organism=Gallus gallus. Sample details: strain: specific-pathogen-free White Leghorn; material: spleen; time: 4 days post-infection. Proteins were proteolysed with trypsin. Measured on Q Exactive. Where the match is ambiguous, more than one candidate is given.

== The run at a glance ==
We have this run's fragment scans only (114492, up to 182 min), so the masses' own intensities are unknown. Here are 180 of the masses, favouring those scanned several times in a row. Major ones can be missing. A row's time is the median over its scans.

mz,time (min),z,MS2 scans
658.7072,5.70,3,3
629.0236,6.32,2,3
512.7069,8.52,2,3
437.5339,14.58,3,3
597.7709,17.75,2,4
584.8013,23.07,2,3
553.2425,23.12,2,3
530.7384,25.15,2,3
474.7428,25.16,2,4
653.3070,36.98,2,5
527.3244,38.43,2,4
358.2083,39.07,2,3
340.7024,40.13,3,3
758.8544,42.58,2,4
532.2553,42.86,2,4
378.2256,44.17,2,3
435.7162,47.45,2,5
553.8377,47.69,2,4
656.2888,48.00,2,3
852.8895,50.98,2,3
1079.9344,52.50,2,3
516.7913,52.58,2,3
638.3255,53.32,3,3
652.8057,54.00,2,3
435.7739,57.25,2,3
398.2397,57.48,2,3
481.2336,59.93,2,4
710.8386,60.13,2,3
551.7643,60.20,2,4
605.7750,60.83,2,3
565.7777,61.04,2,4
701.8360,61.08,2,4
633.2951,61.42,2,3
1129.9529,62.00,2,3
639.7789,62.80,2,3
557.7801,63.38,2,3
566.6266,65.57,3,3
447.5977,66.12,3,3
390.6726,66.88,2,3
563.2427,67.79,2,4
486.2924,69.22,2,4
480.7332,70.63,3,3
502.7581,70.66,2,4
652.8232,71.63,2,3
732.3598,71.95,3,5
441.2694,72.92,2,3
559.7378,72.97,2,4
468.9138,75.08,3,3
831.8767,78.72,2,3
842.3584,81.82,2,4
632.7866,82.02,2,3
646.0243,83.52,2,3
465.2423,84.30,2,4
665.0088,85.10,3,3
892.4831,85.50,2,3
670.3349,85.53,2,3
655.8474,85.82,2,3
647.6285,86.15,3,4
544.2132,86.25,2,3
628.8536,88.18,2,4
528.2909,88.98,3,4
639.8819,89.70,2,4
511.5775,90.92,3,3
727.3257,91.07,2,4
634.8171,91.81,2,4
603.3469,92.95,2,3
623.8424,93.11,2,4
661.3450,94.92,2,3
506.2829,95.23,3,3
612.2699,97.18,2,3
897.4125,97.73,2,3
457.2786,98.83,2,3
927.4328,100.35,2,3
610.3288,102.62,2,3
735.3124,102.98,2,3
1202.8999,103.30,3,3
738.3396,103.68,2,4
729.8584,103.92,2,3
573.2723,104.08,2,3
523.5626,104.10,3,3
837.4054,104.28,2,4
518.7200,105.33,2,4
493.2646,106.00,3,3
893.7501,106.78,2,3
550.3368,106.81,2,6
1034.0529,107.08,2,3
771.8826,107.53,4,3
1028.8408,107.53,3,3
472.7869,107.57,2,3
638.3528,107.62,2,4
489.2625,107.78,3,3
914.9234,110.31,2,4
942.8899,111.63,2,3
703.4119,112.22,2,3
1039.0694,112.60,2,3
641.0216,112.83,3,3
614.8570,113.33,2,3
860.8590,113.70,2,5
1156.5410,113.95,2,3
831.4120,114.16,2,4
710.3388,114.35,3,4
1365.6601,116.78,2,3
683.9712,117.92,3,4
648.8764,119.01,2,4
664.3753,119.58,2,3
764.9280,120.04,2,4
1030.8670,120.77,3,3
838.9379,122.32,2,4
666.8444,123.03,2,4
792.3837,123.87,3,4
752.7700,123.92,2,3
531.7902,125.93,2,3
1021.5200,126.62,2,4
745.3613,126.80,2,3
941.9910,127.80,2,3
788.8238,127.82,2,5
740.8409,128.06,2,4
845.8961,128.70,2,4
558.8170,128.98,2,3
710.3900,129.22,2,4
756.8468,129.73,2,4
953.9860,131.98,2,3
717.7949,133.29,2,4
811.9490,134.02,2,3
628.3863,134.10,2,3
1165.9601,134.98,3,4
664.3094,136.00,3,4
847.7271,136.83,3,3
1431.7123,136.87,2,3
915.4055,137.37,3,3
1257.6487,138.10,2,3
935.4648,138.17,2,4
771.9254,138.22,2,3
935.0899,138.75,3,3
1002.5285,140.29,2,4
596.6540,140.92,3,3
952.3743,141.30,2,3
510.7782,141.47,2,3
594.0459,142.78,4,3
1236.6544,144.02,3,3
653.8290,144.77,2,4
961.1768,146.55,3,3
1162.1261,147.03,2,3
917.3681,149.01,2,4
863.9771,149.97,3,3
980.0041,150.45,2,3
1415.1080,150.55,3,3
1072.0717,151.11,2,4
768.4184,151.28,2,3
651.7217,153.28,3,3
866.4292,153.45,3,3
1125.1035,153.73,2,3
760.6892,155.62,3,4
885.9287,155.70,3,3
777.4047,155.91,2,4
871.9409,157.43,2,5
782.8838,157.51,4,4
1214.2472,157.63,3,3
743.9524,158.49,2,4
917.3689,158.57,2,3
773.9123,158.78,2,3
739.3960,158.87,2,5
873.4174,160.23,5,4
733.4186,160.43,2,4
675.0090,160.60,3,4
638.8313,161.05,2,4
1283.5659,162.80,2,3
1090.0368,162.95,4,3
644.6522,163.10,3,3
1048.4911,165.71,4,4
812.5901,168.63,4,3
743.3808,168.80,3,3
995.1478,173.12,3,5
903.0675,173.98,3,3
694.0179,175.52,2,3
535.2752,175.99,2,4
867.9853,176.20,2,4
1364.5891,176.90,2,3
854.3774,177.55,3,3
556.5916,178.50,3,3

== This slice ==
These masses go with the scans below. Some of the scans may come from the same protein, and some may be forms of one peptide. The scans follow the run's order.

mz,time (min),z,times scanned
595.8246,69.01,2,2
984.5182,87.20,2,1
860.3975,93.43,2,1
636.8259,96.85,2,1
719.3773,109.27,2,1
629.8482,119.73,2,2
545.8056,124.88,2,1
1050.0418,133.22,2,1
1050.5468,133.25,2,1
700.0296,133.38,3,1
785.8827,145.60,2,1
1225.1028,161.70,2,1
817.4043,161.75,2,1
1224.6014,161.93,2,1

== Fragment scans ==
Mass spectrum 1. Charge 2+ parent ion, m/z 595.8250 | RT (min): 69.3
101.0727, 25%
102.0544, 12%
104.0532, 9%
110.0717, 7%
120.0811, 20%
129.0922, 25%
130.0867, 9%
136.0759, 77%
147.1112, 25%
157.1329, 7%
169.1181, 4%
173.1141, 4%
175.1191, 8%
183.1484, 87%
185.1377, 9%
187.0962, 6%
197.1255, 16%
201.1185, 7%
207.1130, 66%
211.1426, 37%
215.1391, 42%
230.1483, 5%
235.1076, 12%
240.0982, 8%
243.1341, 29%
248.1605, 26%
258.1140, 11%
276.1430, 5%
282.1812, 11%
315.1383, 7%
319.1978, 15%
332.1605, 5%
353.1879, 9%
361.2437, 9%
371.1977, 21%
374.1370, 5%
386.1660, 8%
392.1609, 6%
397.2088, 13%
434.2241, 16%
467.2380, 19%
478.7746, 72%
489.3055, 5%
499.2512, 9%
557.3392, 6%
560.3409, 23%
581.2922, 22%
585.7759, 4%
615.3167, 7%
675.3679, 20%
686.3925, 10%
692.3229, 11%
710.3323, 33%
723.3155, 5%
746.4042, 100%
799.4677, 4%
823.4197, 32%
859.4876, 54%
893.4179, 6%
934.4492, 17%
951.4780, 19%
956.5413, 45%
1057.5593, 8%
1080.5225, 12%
Matched peaks: 147.11 y1, 248.16 y2, 361.24 y3, 489.31 y4, 560.34 y5, 675.37 y6, 746.40 y7, 859.49 y8, 956.54 y9, 478.77 y9 2+, 235.11 b2, 332.16 b3, 130.09 y1-NH3, 230.15 y2-H2O, 207.11 a2, 183.15 internal PL-CO, 211.14 internal PL, 215.14 internal LT, 282.18 internal PLA, 386.17 internal ADAQ, 397.21 internal PLAD, 136.08 immonium Y
Peptide call: AYPLADAQLTK [almost certain]

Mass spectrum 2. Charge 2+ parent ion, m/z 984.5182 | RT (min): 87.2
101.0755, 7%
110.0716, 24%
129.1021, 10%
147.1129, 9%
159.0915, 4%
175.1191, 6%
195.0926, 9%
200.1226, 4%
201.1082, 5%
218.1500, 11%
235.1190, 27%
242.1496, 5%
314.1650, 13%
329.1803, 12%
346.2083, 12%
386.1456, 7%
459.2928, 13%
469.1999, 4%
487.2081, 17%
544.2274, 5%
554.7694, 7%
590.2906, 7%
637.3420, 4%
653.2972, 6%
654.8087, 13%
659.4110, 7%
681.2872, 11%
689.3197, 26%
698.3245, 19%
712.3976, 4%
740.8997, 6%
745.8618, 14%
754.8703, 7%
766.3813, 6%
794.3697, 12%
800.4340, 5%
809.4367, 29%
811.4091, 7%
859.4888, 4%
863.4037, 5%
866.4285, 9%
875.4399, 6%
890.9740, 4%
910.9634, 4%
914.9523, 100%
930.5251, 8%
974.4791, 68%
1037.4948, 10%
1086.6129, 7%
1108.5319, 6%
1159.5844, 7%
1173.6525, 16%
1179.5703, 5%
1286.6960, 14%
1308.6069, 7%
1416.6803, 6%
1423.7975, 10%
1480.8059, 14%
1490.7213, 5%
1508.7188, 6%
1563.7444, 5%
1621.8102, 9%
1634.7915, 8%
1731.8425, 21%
Matched peaks: 147.11 y1, 218.15 y2, 346.21 y3, 459.29 y4, 659.41 y6, 859.49 y8, 930.53 y9, 1086.61 y11, 1173.65 y12, 1423.80 y14, 712.40 y14 2+, 1480.81 y15, 809.44 y16 2+, 890.97 y17 2+, 487.21 b3, 544.23 b4, 681.29 b5, 794.37 b6, 1037.49 b9, 1108.53 b10, 554.77 b10 2+, 1179.57 b11, 590.29 b11 2+, 1308.61 b12, 654.81 b12 2+, 698.32 b13 2+, 1508.72 b14, 754.87 b14 2+, 1621.81 b15, 811.41 b15 2+, 875.44 b16 2+, 910.96 b17 2+, 129.10 y1-H2O, 329.18 y3-NH3, 800.43 y16-H2O 2+, 469.20 b3-H2O, 863.40 b7-H2O, 689.32 b13-H2O 2+, 1490.72 b14-H2O, 745.86 b14-H2O 2+, 1731.84 b16-H2O, 866.43 b16-H2O 2+, 653.30 a5, 766.38 a6, 242.15 internal LQ, 110.07 immonium H, 159.09 immonium W
Peptide call: WYHGHLSGVAAESLLQAK isolated at M+1 [highly likely]

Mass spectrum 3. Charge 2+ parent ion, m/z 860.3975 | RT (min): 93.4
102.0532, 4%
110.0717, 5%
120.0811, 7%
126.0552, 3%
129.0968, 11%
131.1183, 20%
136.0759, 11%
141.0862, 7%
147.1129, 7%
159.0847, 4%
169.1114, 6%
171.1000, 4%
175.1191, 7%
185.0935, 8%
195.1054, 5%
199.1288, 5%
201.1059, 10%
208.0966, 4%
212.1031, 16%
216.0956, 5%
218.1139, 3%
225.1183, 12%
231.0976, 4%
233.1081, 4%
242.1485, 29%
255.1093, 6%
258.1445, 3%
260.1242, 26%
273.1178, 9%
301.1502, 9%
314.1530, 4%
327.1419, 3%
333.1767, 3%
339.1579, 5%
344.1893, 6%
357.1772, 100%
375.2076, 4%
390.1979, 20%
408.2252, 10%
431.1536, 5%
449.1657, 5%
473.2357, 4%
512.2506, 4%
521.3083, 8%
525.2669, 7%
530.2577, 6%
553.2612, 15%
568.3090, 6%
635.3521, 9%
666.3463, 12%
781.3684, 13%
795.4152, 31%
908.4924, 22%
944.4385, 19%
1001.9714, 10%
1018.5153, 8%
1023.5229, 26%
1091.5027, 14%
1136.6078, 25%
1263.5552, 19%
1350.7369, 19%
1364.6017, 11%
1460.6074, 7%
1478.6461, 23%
Matched peaks: 147.11 y1, 333.18 y3, 390.20 y4, 553.26 y5, 666.35 y6, 781.37 y7, 944.44 y8, 1091.50 y9, 1263.56 y11, 1364.60 y12, 1478.65 y13, 242.15 b2, 258.14 y2-H2O, 255.11 internal NTG-H2O, 273.12 internal NTG, 120.08 immonium F, 136.08 immonium Y
Peptide call: IQNTGDFYDLYGGEK [almost certain]

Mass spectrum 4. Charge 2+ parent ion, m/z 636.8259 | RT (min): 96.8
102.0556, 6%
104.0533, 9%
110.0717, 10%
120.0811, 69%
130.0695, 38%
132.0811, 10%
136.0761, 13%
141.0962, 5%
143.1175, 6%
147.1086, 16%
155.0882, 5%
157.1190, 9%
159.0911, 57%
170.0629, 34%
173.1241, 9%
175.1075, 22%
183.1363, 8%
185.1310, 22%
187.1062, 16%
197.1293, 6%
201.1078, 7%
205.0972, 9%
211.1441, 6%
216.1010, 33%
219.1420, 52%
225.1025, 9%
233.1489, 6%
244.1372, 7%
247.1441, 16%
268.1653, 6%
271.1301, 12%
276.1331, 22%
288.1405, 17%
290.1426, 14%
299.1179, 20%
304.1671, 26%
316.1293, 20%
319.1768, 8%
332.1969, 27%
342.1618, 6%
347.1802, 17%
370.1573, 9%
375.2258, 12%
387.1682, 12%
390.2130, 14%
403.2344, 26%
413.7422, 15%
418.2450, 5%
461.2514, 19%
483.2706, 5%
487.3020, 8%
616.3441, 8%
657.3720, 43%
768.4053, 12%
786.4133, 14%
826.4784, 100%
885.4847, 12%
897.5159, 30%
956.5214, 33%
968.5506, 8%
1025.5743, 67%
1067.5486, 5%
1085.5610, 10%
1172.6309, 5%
Matched peaks: 390.21 y3, 461.25 y4, 657.37 y6, 786.41 y7, 885.48 y8, 956.52 y9, 1085.56 y10, 316.13 b2, 387.17 b3, 768.41 y7-H2O, 1067.55 y10-H2O, 268.17 internal PVA, 102.06 immonium E, 159.09 immonium W
Peptide call: WEAVEPVAGWK isolated at M+1 [almost certain]

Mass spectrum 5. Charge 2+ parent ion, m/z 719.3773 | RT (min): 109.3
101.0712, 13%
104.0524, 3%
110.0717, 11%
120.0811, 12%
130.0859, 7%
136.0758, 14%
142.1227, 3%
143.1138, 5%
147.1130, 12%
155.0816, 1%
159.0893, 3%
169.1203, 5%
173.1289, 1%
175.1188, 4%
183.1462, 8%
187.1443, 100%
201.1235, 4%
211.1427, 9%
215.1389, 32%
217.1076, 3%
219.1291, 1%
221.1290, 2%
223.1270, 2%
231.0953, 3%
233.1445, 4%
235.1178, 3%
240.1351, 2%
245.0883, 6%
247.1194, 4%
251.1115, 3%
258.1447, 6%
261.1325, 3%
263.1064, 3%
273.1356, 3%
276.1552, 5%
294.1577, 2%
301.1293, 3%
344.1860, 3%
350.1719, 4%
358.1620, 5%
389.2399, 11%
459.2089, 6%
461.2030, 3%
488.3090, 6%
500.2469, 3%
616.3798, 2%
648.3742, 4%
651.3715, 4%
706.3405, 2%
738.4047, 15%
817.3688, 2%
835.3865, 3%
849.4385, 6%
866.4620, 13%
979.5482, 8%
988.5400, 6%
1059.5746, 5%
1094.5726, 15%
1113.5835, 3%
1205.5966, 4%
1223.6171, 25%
Matched peaks: 147.11 y1, 276.16 y2, 389.24 y3, 488.31 y4, 651.37 y5, 738.40 y6, 866.46 y7, 979.55 y8, 1094.57 y9, 1223.62 y10, 215.14 b2, 344.19 b3, 459.21 b4, 130.09 y1-NH3, 258.14 y2-H2O, 849.44 y7-NH3, 1205.60 y10-H2O, 187.14 a2, 350.17 internal SYV, 358.16 internal LED, 101.07 immonium Q, 136.08 immonium Y
Peptide call: TLEDLQSYVLEK [almost certain]

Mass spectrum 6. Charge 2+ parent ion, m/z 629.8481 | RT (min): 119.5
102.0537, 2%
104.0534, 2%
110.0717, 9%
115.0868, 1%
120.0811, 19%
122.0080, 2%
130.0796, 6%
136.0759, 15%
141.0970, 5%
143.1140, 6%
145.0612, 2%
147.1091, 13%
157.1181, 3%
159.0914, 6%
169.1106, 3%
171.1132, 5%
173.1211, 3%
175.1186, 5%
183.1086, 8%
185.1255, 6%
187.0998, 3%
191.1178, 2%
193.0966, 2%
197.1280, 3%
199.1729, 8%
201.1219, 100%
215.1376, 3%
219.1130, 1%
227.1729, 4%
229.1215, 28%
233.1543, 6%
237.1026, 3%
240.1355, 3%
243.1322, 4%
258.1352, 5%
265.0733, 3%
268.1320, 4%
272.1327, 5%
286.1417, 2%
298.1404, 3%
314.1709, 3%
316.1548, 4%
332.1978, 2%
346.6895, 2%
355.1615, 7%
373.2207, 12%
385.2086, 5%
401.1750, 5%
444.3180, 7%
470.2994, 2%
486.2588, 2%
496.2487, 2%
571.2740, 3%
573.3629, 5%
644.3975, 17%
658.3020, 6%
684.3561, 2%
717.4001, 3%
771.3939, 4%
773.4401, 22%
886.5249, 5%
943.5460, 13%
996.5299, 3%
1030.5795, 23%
Matched peaks: 444.32 y4, 573.36 y5, 644.40 y6, 773.44 y7, 886.52 y8, 943.55 y9, 1030.58 y10, 229.12 b2, 486.26 b5, 298.14 b3-H2O, 355.16 b4-H2O, 201.12 a2, 145.06 internal SG, 171.11 internal GL, 215.14 internal LE-CO, 243.13 internal LE, 314.17 internal LEA, 385.21 internal AEAL, 102.05 immonium E
Peptide call: DLSGLEAEALLK [almost certain]

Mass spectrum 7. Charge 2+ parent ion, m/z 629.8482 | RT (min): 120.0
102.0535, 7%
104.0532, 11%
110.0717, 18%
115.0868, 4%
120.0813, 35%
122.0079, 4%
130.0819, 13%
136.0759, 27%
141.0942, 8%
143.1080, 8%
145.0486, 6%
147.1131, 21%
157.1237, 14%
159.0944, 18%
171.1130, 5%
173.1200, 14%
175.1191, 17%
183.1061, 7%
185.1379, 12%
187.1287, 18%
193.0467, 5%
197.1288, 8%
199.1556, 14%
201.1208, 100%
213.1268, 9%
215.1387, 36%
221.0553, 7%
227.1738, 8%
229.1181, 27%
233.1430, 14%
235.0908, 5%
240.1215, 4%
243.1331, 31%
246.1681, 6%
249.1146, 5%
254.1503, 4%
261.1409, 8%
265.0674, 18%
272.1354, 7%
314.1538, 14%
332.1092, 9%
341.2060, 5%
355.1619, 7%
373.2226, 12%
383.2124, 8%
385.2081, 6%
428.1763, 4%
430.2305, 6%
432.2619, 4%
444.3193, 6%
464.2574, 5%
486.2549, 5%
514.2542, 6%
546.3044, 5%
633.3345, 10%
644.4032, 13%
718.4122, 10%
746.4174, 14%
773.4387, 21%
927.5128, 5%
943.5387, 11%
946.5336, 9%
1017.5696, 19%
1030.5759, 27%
Same precursor as scan 6. Shared peaks include scan 6's b2, b5, y4, y6, y7, y9 and y10.
Matched peaks: 147.11 y1, 444.32 y4, 644.40 y6, 773.44 y7, 943.54 y9, 1030.58 y10, 229.12 b2, 486.25 b5, 355.16 b4-H2O, 201.12 a2, 385.21 internal AEAL, 102.05 immonium E
Peptide call: DLSGLEAEALLK [almost certain]

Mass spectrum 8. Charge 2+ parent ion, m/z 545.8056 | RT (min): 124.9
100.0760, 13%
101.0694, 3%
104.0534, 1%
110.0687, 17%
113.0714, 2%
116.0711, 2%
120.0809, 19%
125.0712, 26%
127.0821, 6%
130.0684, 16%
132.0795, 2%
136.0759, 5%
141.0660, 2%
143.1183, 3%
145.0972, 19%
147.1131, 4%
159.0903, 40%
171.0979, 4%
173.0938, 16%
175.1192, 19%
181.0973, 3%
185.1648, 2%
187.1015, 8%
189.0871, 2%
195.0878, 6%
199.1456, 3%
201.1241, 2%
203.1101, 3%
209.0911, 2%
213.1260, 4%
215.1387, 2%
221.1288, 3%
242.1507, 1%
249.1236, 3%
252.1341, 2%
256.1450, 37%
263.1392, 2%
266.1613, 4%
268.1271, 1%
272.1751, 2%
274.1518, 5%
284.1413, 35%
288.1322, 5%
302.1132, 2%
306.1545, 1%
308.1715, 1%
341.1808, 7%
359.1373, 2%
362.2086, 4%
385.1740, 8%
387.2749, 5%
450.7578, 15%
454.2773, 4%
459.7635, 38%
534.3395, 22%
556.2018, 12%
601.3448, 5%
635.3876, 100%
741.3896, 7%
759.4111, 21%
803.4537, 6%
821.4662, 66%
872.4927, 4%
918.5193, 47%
Matched peaks: 175.12 y1, 387.27 y3, 534.34 y4, 635.39 y5, 821.47 y6, 918.52 y7, 459.76 y7 2+, 173.09 b2, 803.45 y6-H2O, 450.76 y7-H2O 2+, 252.13 b3-H2O, 145.10 a2, 242.15 a3, 221.13 internal TF-CO, 249.12 internal TF, 256.15 internal PW-CO, 284.14 internal PW, 288.13 internal WT, 362.21 internal TFL, 120.08 immonium F, 159.09 immonium W
Peptide call: ATPWTFLVR [almost certain]

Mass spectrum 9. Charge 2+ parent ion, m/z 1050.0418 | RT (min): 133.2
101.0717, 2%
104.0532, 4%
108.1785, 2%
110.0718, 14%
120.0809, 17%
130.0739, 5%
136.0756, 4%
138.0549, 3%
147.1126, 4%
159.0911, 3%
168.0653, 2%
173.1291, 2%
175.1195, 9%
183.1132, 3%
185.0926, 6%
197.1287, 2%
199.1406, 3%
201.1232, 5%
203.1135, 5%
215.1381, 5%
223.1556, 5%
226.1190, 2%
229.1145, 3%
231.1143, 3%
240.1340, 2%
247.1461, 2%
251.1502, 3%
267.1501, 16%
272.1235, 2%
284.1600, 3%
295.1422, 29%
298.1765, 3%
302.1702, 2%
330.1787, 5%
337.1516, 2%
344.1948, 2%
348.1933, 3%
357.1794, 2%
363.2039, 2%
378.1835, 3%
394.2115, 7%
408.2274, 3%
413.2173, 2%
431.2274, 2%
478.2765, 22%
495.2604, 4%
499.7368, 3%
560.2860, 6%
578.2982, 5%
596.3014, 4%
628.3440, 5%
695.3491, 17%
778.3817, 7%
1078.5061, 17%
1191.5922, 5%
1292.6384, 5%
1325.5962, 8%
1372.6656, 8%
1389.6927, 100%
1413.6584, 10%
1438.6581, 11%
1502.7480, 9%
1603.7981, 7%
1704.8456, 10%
Matched peaks: 175.12 y1, 478.28 y4, 778.38 y7, 1078.51 y9, 1191.59 y10, 1292.64 y11, 1389.69 y12, 695.35 y12 2+, 1502.75 y13, 1603.80 y14, 1704.85 y15, 295.14 b2, 394.21 b3, 495.26 b4, 596.30 b5, 1372.67 y12-NH3, 578.30 b5-H2O, 267.15 a2, 173.13 internal VT-CO, 183.11 internal VT-H2O, 197.13 internal TL-H2O, 201.12 internal VT, 215.14 internal TL, 247.15 internal FV, 272.12 internal DGV, 284.16 internal VTT-H2O, 302.17 internal VTT, 330.18 internal FVT-H2O, 348.19 internal FVT, 110.07 immonium H, 120.08 immonium F, 136.08 immonium Y
Peptide call: FFVTTLPTIYHANDGVFR isolated at M+1 [almost certain]

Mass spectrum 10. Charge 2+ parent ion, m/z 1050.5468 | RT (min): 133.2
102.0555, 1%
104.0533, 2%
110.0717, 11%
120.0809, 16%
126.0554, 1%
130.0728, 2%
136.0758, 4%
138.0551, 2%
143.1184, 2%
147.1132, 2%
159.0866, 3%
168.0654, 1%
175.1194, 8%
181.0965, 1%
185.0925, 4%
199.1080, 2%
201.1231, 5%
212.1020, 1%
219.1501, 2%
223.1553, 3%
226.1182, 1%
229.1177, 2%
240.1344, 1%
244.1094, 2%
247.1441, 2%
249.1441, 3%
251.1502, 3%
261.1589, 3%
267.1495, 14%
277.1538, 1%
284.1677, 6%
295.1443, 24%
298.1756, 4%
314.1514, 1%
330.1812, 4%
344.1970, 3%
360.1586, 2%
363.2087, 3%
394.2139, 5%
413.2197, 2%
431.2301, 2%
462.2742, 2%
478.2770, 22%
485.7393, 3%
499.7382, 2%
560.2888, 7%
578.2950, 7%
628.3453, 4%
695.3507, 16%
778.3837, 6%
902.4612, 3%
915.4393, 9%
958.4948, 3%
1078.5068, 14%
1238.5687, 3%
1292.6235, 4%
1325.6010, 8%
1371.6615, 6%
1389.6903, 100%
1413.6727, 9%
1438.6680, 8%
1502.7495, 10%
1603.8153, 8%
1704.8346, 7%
Matched peaks: 175.12 y1, 478.28 y4, 778.38 y7, 915.44 y8, 1078.51 y9, 1292.62 y11, 1389.69 y12, 695.35 y12 2+, 1502.75 y13, 1603.82 y14, 902.46 y16 2+, 295.14 b2, 394.21 b3, 1371.66 y12-H2O, 578.30 b5-H2O, 267.15 a2, 181.10 internal PT-H2O, 199.11 internal PT, 201.12 internal VT, 219.15 internal FV-CO, 247.14 internal FV, 277.15 internal IY, 110.07 immonium H, 120.08 immonium F, 136.08 immonium Y
Peptide call: FFVTTLPTIYHANDGVFR isolated at M+2 [almost certain]

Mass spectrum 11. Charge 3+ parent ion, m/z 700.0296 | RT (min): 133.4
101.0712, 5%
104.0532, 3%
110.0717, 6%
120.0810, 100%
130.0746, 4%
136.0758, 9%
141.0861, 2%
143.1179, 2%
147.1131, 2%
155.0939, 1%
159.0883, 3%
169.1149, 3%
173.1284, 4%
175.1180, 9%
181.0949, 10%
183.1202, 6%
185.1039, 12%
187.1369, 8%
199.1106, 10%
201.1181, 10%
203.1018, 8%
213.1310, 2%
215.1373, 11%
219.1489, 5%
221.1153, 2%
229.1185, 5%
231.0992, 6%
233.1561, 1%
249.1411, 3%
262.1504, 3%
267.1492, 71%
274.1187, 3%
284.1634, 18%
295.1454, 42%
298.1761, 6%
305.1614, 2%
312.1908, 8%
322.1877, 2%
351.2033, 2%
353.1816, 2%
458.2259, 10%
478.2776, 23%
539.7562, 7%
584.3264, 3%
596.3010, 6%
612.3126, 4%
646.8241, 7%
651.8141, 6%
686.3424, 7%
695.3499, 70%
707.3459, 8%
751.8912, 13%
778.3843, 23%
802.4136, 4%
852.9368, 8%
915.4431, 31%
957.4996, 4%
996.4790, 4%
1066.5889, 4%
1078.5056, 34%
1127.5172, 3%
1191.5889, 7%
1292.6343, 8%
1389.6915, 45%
Matched peaks: 175.12 y1, 322.19 y2, 478.28 y4, 707.35 y6, 778.38 y7, 915.44 y8, 458.23 y8 2+, 1078.51 y9, 539.76 y9 2+, 1191.59 y10, 1292.63 y11, 646.82 y11 2+, 1389.69 y12, 695.35 y12 2+, 751.89 y13 2+, 802.41 y14 2+, 852.94 y15 2+, 295.15 b2, 305.16 y2-NH3, 686.34 y12-H2O 2+, 267.15 a2, 203.10 internal TT, 215.14 internal TL, 312.19 internal TLP, 612.31 internal PTIYH, 110.07 immonium H, 120.08 immonium F, 136.08 immonium Y
Peptide call: FFVTTLPTIYHANDGVFR [almost certain]

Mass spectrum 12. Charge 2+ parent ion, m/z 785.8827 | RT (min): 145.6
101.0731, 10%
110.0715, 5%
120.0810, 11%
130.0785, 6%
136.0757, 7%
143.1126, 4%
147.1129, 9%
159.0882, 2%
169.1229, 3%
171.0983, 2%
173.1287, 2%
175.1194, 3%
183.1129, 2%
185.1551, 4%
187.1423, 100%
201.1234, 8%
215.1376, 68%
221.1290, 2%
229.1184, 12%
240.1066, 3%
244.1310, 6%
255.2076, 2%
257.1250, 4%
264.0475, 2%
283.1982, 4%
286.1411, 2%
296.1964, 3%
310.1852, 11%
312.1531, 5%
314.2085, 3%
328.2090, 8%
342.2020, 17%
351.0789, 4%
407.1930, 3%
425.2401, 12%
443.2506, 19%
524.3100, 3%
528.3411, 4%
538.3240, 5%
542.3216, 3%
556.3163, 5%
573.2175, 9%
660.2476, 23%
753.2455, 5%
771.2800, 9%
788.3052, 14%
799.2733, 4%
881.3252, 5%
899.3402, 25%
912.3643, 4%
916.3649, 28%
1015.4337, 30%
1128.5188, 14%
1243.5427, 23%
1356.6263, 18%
Matched peaks: 147.11 y1, 573.22 y4, 660.25 y5, 788.31 y6, 916.36 y7, 1015.43 y8, 1128.52 y9, 1243.54 y10, 1356.63 y11, 215.14 b2, 443.25 b4, 407.19 y3-NH3, 771.28 y6-NH3, 899.34 y7-NH3, 425.24 b4-H2O, 538.32 b5-H2O, 187.14 a2, 201.12 internal LD-CO, 229.12 internal LD, 257.13 internal QQ, 264.05 internal C(mmts)N, 342.20 internal LLD, 351.08 internal SC(mmts)N, 136.08 immonium Y
Peptide call: TLLDLVQQSC(mmts)NYK [almost certain]

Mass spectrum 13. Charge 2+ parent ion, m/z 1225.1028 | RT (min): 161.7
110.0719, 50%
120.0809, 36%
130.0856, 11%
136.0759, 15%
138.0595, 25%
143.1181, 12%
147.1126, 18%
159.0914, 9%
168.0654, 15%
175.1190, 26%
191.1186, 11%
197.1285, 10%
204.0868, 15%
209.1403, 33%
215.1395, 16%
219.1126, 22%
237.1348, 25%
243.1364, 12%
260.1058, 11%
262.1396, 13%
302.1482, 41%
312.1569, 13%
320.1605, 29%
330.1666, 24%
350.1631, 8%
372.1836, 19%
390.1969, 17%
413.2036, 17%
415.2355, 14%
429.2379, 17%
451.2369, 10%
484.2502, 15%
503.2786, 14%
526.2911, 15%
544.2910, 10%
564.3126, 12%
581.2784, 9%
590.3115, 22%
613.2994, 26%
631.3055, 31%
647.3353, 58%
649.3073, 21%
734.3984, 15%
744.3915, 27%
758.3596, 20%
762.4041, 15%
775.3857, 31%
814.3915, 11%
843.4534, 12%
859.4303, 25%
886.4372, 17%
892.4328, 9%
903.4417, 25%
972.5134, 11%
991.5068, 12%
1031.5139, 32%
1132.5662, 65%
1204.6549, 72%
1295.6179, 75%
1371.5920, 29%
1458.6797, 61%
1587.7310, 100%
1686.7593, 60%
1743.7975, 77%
Matched peaks: 147.11 y1, 262.14 y2, 390.20 y3, 503.28 y4, 590.31 y5, 647.34 y6, 775.39 y7, 903.44 y8, 1031.51 y9, 1132.57 y10, 1295.62 y11, 1458.68 y12, 1587.73 y13, 219.11 b2, 320.16 b3, 649.31 b6, 762.40 b7, 130.09 y1-NH3, 372.18 y3-H2O, 758.36 y7-NH3, 886.44 y8-NH3, 302.15 b3-H2O, 415.24 b4-H2O, 631.31 b6-H2O, 744.39 b7-H2O, 843.45 b8-H2O, 972.51 b9-H2O, 191.12 a2, 197.13 internal TL-H2O, 215.14 internal TL, 312.16 internal LSE-H2O, 330.17 internal LSE, 120.08 immonium F, 136.08 immonium Y
Peptide call: FATLSELVEYYTQQQGSLQDK isolated at M+1 [almost certain]

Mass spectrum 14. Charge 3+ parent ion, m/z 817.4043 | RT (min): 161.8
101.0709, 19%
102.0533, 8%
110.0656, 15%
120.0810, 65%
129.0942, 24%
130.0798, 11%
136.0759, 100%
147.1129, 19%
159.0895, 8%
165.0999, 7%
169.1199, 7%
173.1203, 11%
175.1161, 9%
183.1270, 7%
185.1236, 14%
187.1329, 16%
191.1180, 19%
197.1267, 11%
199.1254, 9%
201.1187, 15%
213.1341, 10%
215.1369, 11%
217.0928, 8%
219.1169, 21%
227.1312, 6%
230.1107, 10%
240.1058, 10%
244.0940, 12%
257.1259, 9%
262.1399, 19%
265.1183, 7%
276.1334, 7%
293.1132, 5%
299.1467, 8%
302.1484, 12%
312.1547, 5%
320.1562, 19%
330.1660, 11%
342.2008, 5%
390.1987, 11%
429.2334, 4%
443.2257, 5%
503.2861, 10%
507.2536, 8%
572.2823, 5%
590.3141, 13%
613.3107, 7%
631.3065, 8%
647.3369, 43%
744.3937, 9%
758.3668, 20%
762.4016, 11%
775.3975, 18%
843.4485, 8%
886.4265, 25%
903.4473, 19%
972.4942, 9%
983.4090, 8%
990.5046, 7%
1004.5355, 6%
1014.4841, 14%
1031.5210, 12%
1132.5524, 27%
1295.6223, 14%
Matched peaks: 147.11 y1, 262.14 y2, 390.20 y3, 503.29 y4, 590.31 y5, 647.34 y6, 775.40 y7, 903.45 y8, 1031.52 y9, 1132.55 y10, 1295.62 y11, 219.12 b2, 320.16 b3, 762.40 b7, 990.50 b9, 758.37 y7-NH3, 886.43 y8-NH3, 443.23 y8-H2O 2+, 1014.48 y9-NH3, 507.25 y9-H2O 2+, 302.15 b3-H2O, 631.31 b6-H2O, 744.39 b7-H2O, 843.45 b8-H2O, 972.49 b9-H2O, 191.12 a2, 197.13 internal TL-H2O, 215.14 internal TL, 244.09 internal QD, 257.13 internal QQ, 265.12 internal YT, 293.11 internal EY, 312.15 internal LSE-H2O, 330.17 internal LSE, 342.20 internal ELV, 429.23 internal SELV, 101.07 immonium Q, 120.08 immonium F, 136.08 immonium Y
Peptide call: FATLSELVEYYTQQQGSLQDK isolated at M+2 [almost certain]

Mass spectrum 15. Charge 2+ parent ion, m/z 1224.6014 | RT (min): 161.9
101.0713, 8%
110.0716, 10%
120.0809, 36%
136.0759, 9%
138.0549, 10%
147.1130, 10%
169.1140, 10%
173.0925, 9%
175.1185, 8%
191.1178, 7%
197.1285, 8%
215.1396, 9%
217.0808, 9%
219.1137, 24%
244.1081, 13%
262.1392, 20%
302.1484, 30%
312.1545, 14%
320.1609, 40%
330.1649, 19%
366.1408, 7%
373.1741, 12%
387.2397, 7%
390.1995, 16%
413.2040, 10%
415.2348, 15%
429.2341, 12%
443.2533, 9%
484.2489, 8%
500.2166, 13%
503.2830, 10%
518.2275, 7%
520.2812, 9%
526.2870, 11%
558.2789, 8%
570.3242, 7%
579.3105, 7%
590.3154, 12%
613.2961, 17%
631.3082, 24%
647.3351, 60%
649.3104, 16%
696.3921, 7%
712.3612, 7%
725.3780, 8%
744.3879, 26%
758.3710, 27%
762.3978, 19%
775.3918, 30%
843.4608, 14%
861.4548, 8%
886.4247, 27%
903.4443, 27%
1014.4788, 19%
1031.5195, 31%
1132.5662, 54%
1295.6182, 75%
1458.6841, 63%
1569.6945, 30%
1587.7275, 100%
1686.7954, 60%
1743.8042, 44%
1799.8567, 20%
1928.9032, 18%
Matched peaks: 147.11 y1, 262.14 y2, 390.20 y3, 503.28 y4, 590.32 y5, 647.34 y6, 775.39 y7, 903.44 y8, 1031.52 y9, 1132.57 y10, 1295.62 y11, 1458.68 y12, 1587.73 y13, 1686.80 y14, 1799.86 y15, 1928.90 y16, 219.11 b2, 320.16 b3, 520.28 b5, 649.31 b6, 762.40 b7, 861.45 b8, 373.17 y3-NH3, 758.37 y7-NH3, 886.42 y8-NH3, 1014.48 y9-NH3, 558.28 y10-NH3 2+, 1569.69 y13-H2O, 302.15 b3-H2O, 415.23 b4-H2O, 631.31 b6-H2O, 744.39 b7-H2O, 843.46 b8-H2O, 191.12 a2, 173.09 internal AT, 197.13 internal TL-H2O, 215.14 internal TL, 217.08 internal SE, 312.15 internal LSE-H2O, 330.16 internal LSE, 429.23 internal SELV, 101.07 immonium Q, 120.08 immonium F, 136.08 immonium Y
Peptide call: FATLSELVEYYTQQQGSLQDK [almost certain]

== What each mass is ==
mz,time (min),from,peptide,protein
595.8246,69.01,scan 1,AYPLADAQLTK,H/ACA ribonucleoprotein complex subunit 2 (A0A8V0Y1R2)
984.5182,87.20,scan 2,WYHGHLSGVAAESLLQAK isolated at M+1,PTPN6
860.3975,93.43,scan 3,IQNTGDFYDLYGGEK,PTPN6
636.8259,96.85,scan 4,WEAVEPVAGWK isolated at M+1,TMX4
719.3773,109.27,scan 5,TLEDLQSYVLEK,TMX4
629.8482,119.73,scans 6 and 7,DLSGLEAEALLK,PTPN6
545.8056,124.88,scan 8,ATPWTFLVR,PTPN6
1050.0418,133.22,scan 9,FFVTTLPTIYHANDGVFR isolated at M+1,TMX4
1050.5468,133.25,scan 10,FFVTTLPTIYHANDGVFR isolated at M+2,TMX4
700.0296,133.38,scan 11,FFVTTLPTIYHANDGVFR,TMX4
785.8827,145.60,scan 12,TLLDLVQQSC(mmts)NYK,H/ACA ribonucleoprotein complex subunit 2 (A0A8V0Y1R2)
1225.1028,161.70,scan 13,FATLSELVEYYTQQQGSLQDK isolated at M+1,PTPN6
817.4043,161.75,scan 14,FATLSELVEYYTQQQGSLQDK isolated at M+2,PTPN6
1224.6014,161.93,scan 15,FATLSELVEYYTQQQGSLQDK,PTPN6

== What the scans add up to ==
- Scans 1 and 12: 2 peptides of H/ACA ribonucleoprotein complex subunit 2 (A0A8V0Y1R2). These scans cover residues 10-33 of its 130 residues.
- Scans 2, 3, 6, 7, 8, 13, 14 and 15: 5 peptides of Tyrosine-protein phosphatase non-receptor type (PTPN6, A0A3Q2UCN1). These scans cover residues 10-21, 56-91 and 112-138 of its 606 residues.
- Scans 4, 5, 9, 10 and 11: 3 peptides of Thioredoxin related transmembrane protein 4 (TMX4, A0A8V0Z5Y9). These scans cover residues 102-119, 126-137 and 139-149 of its 323 residues.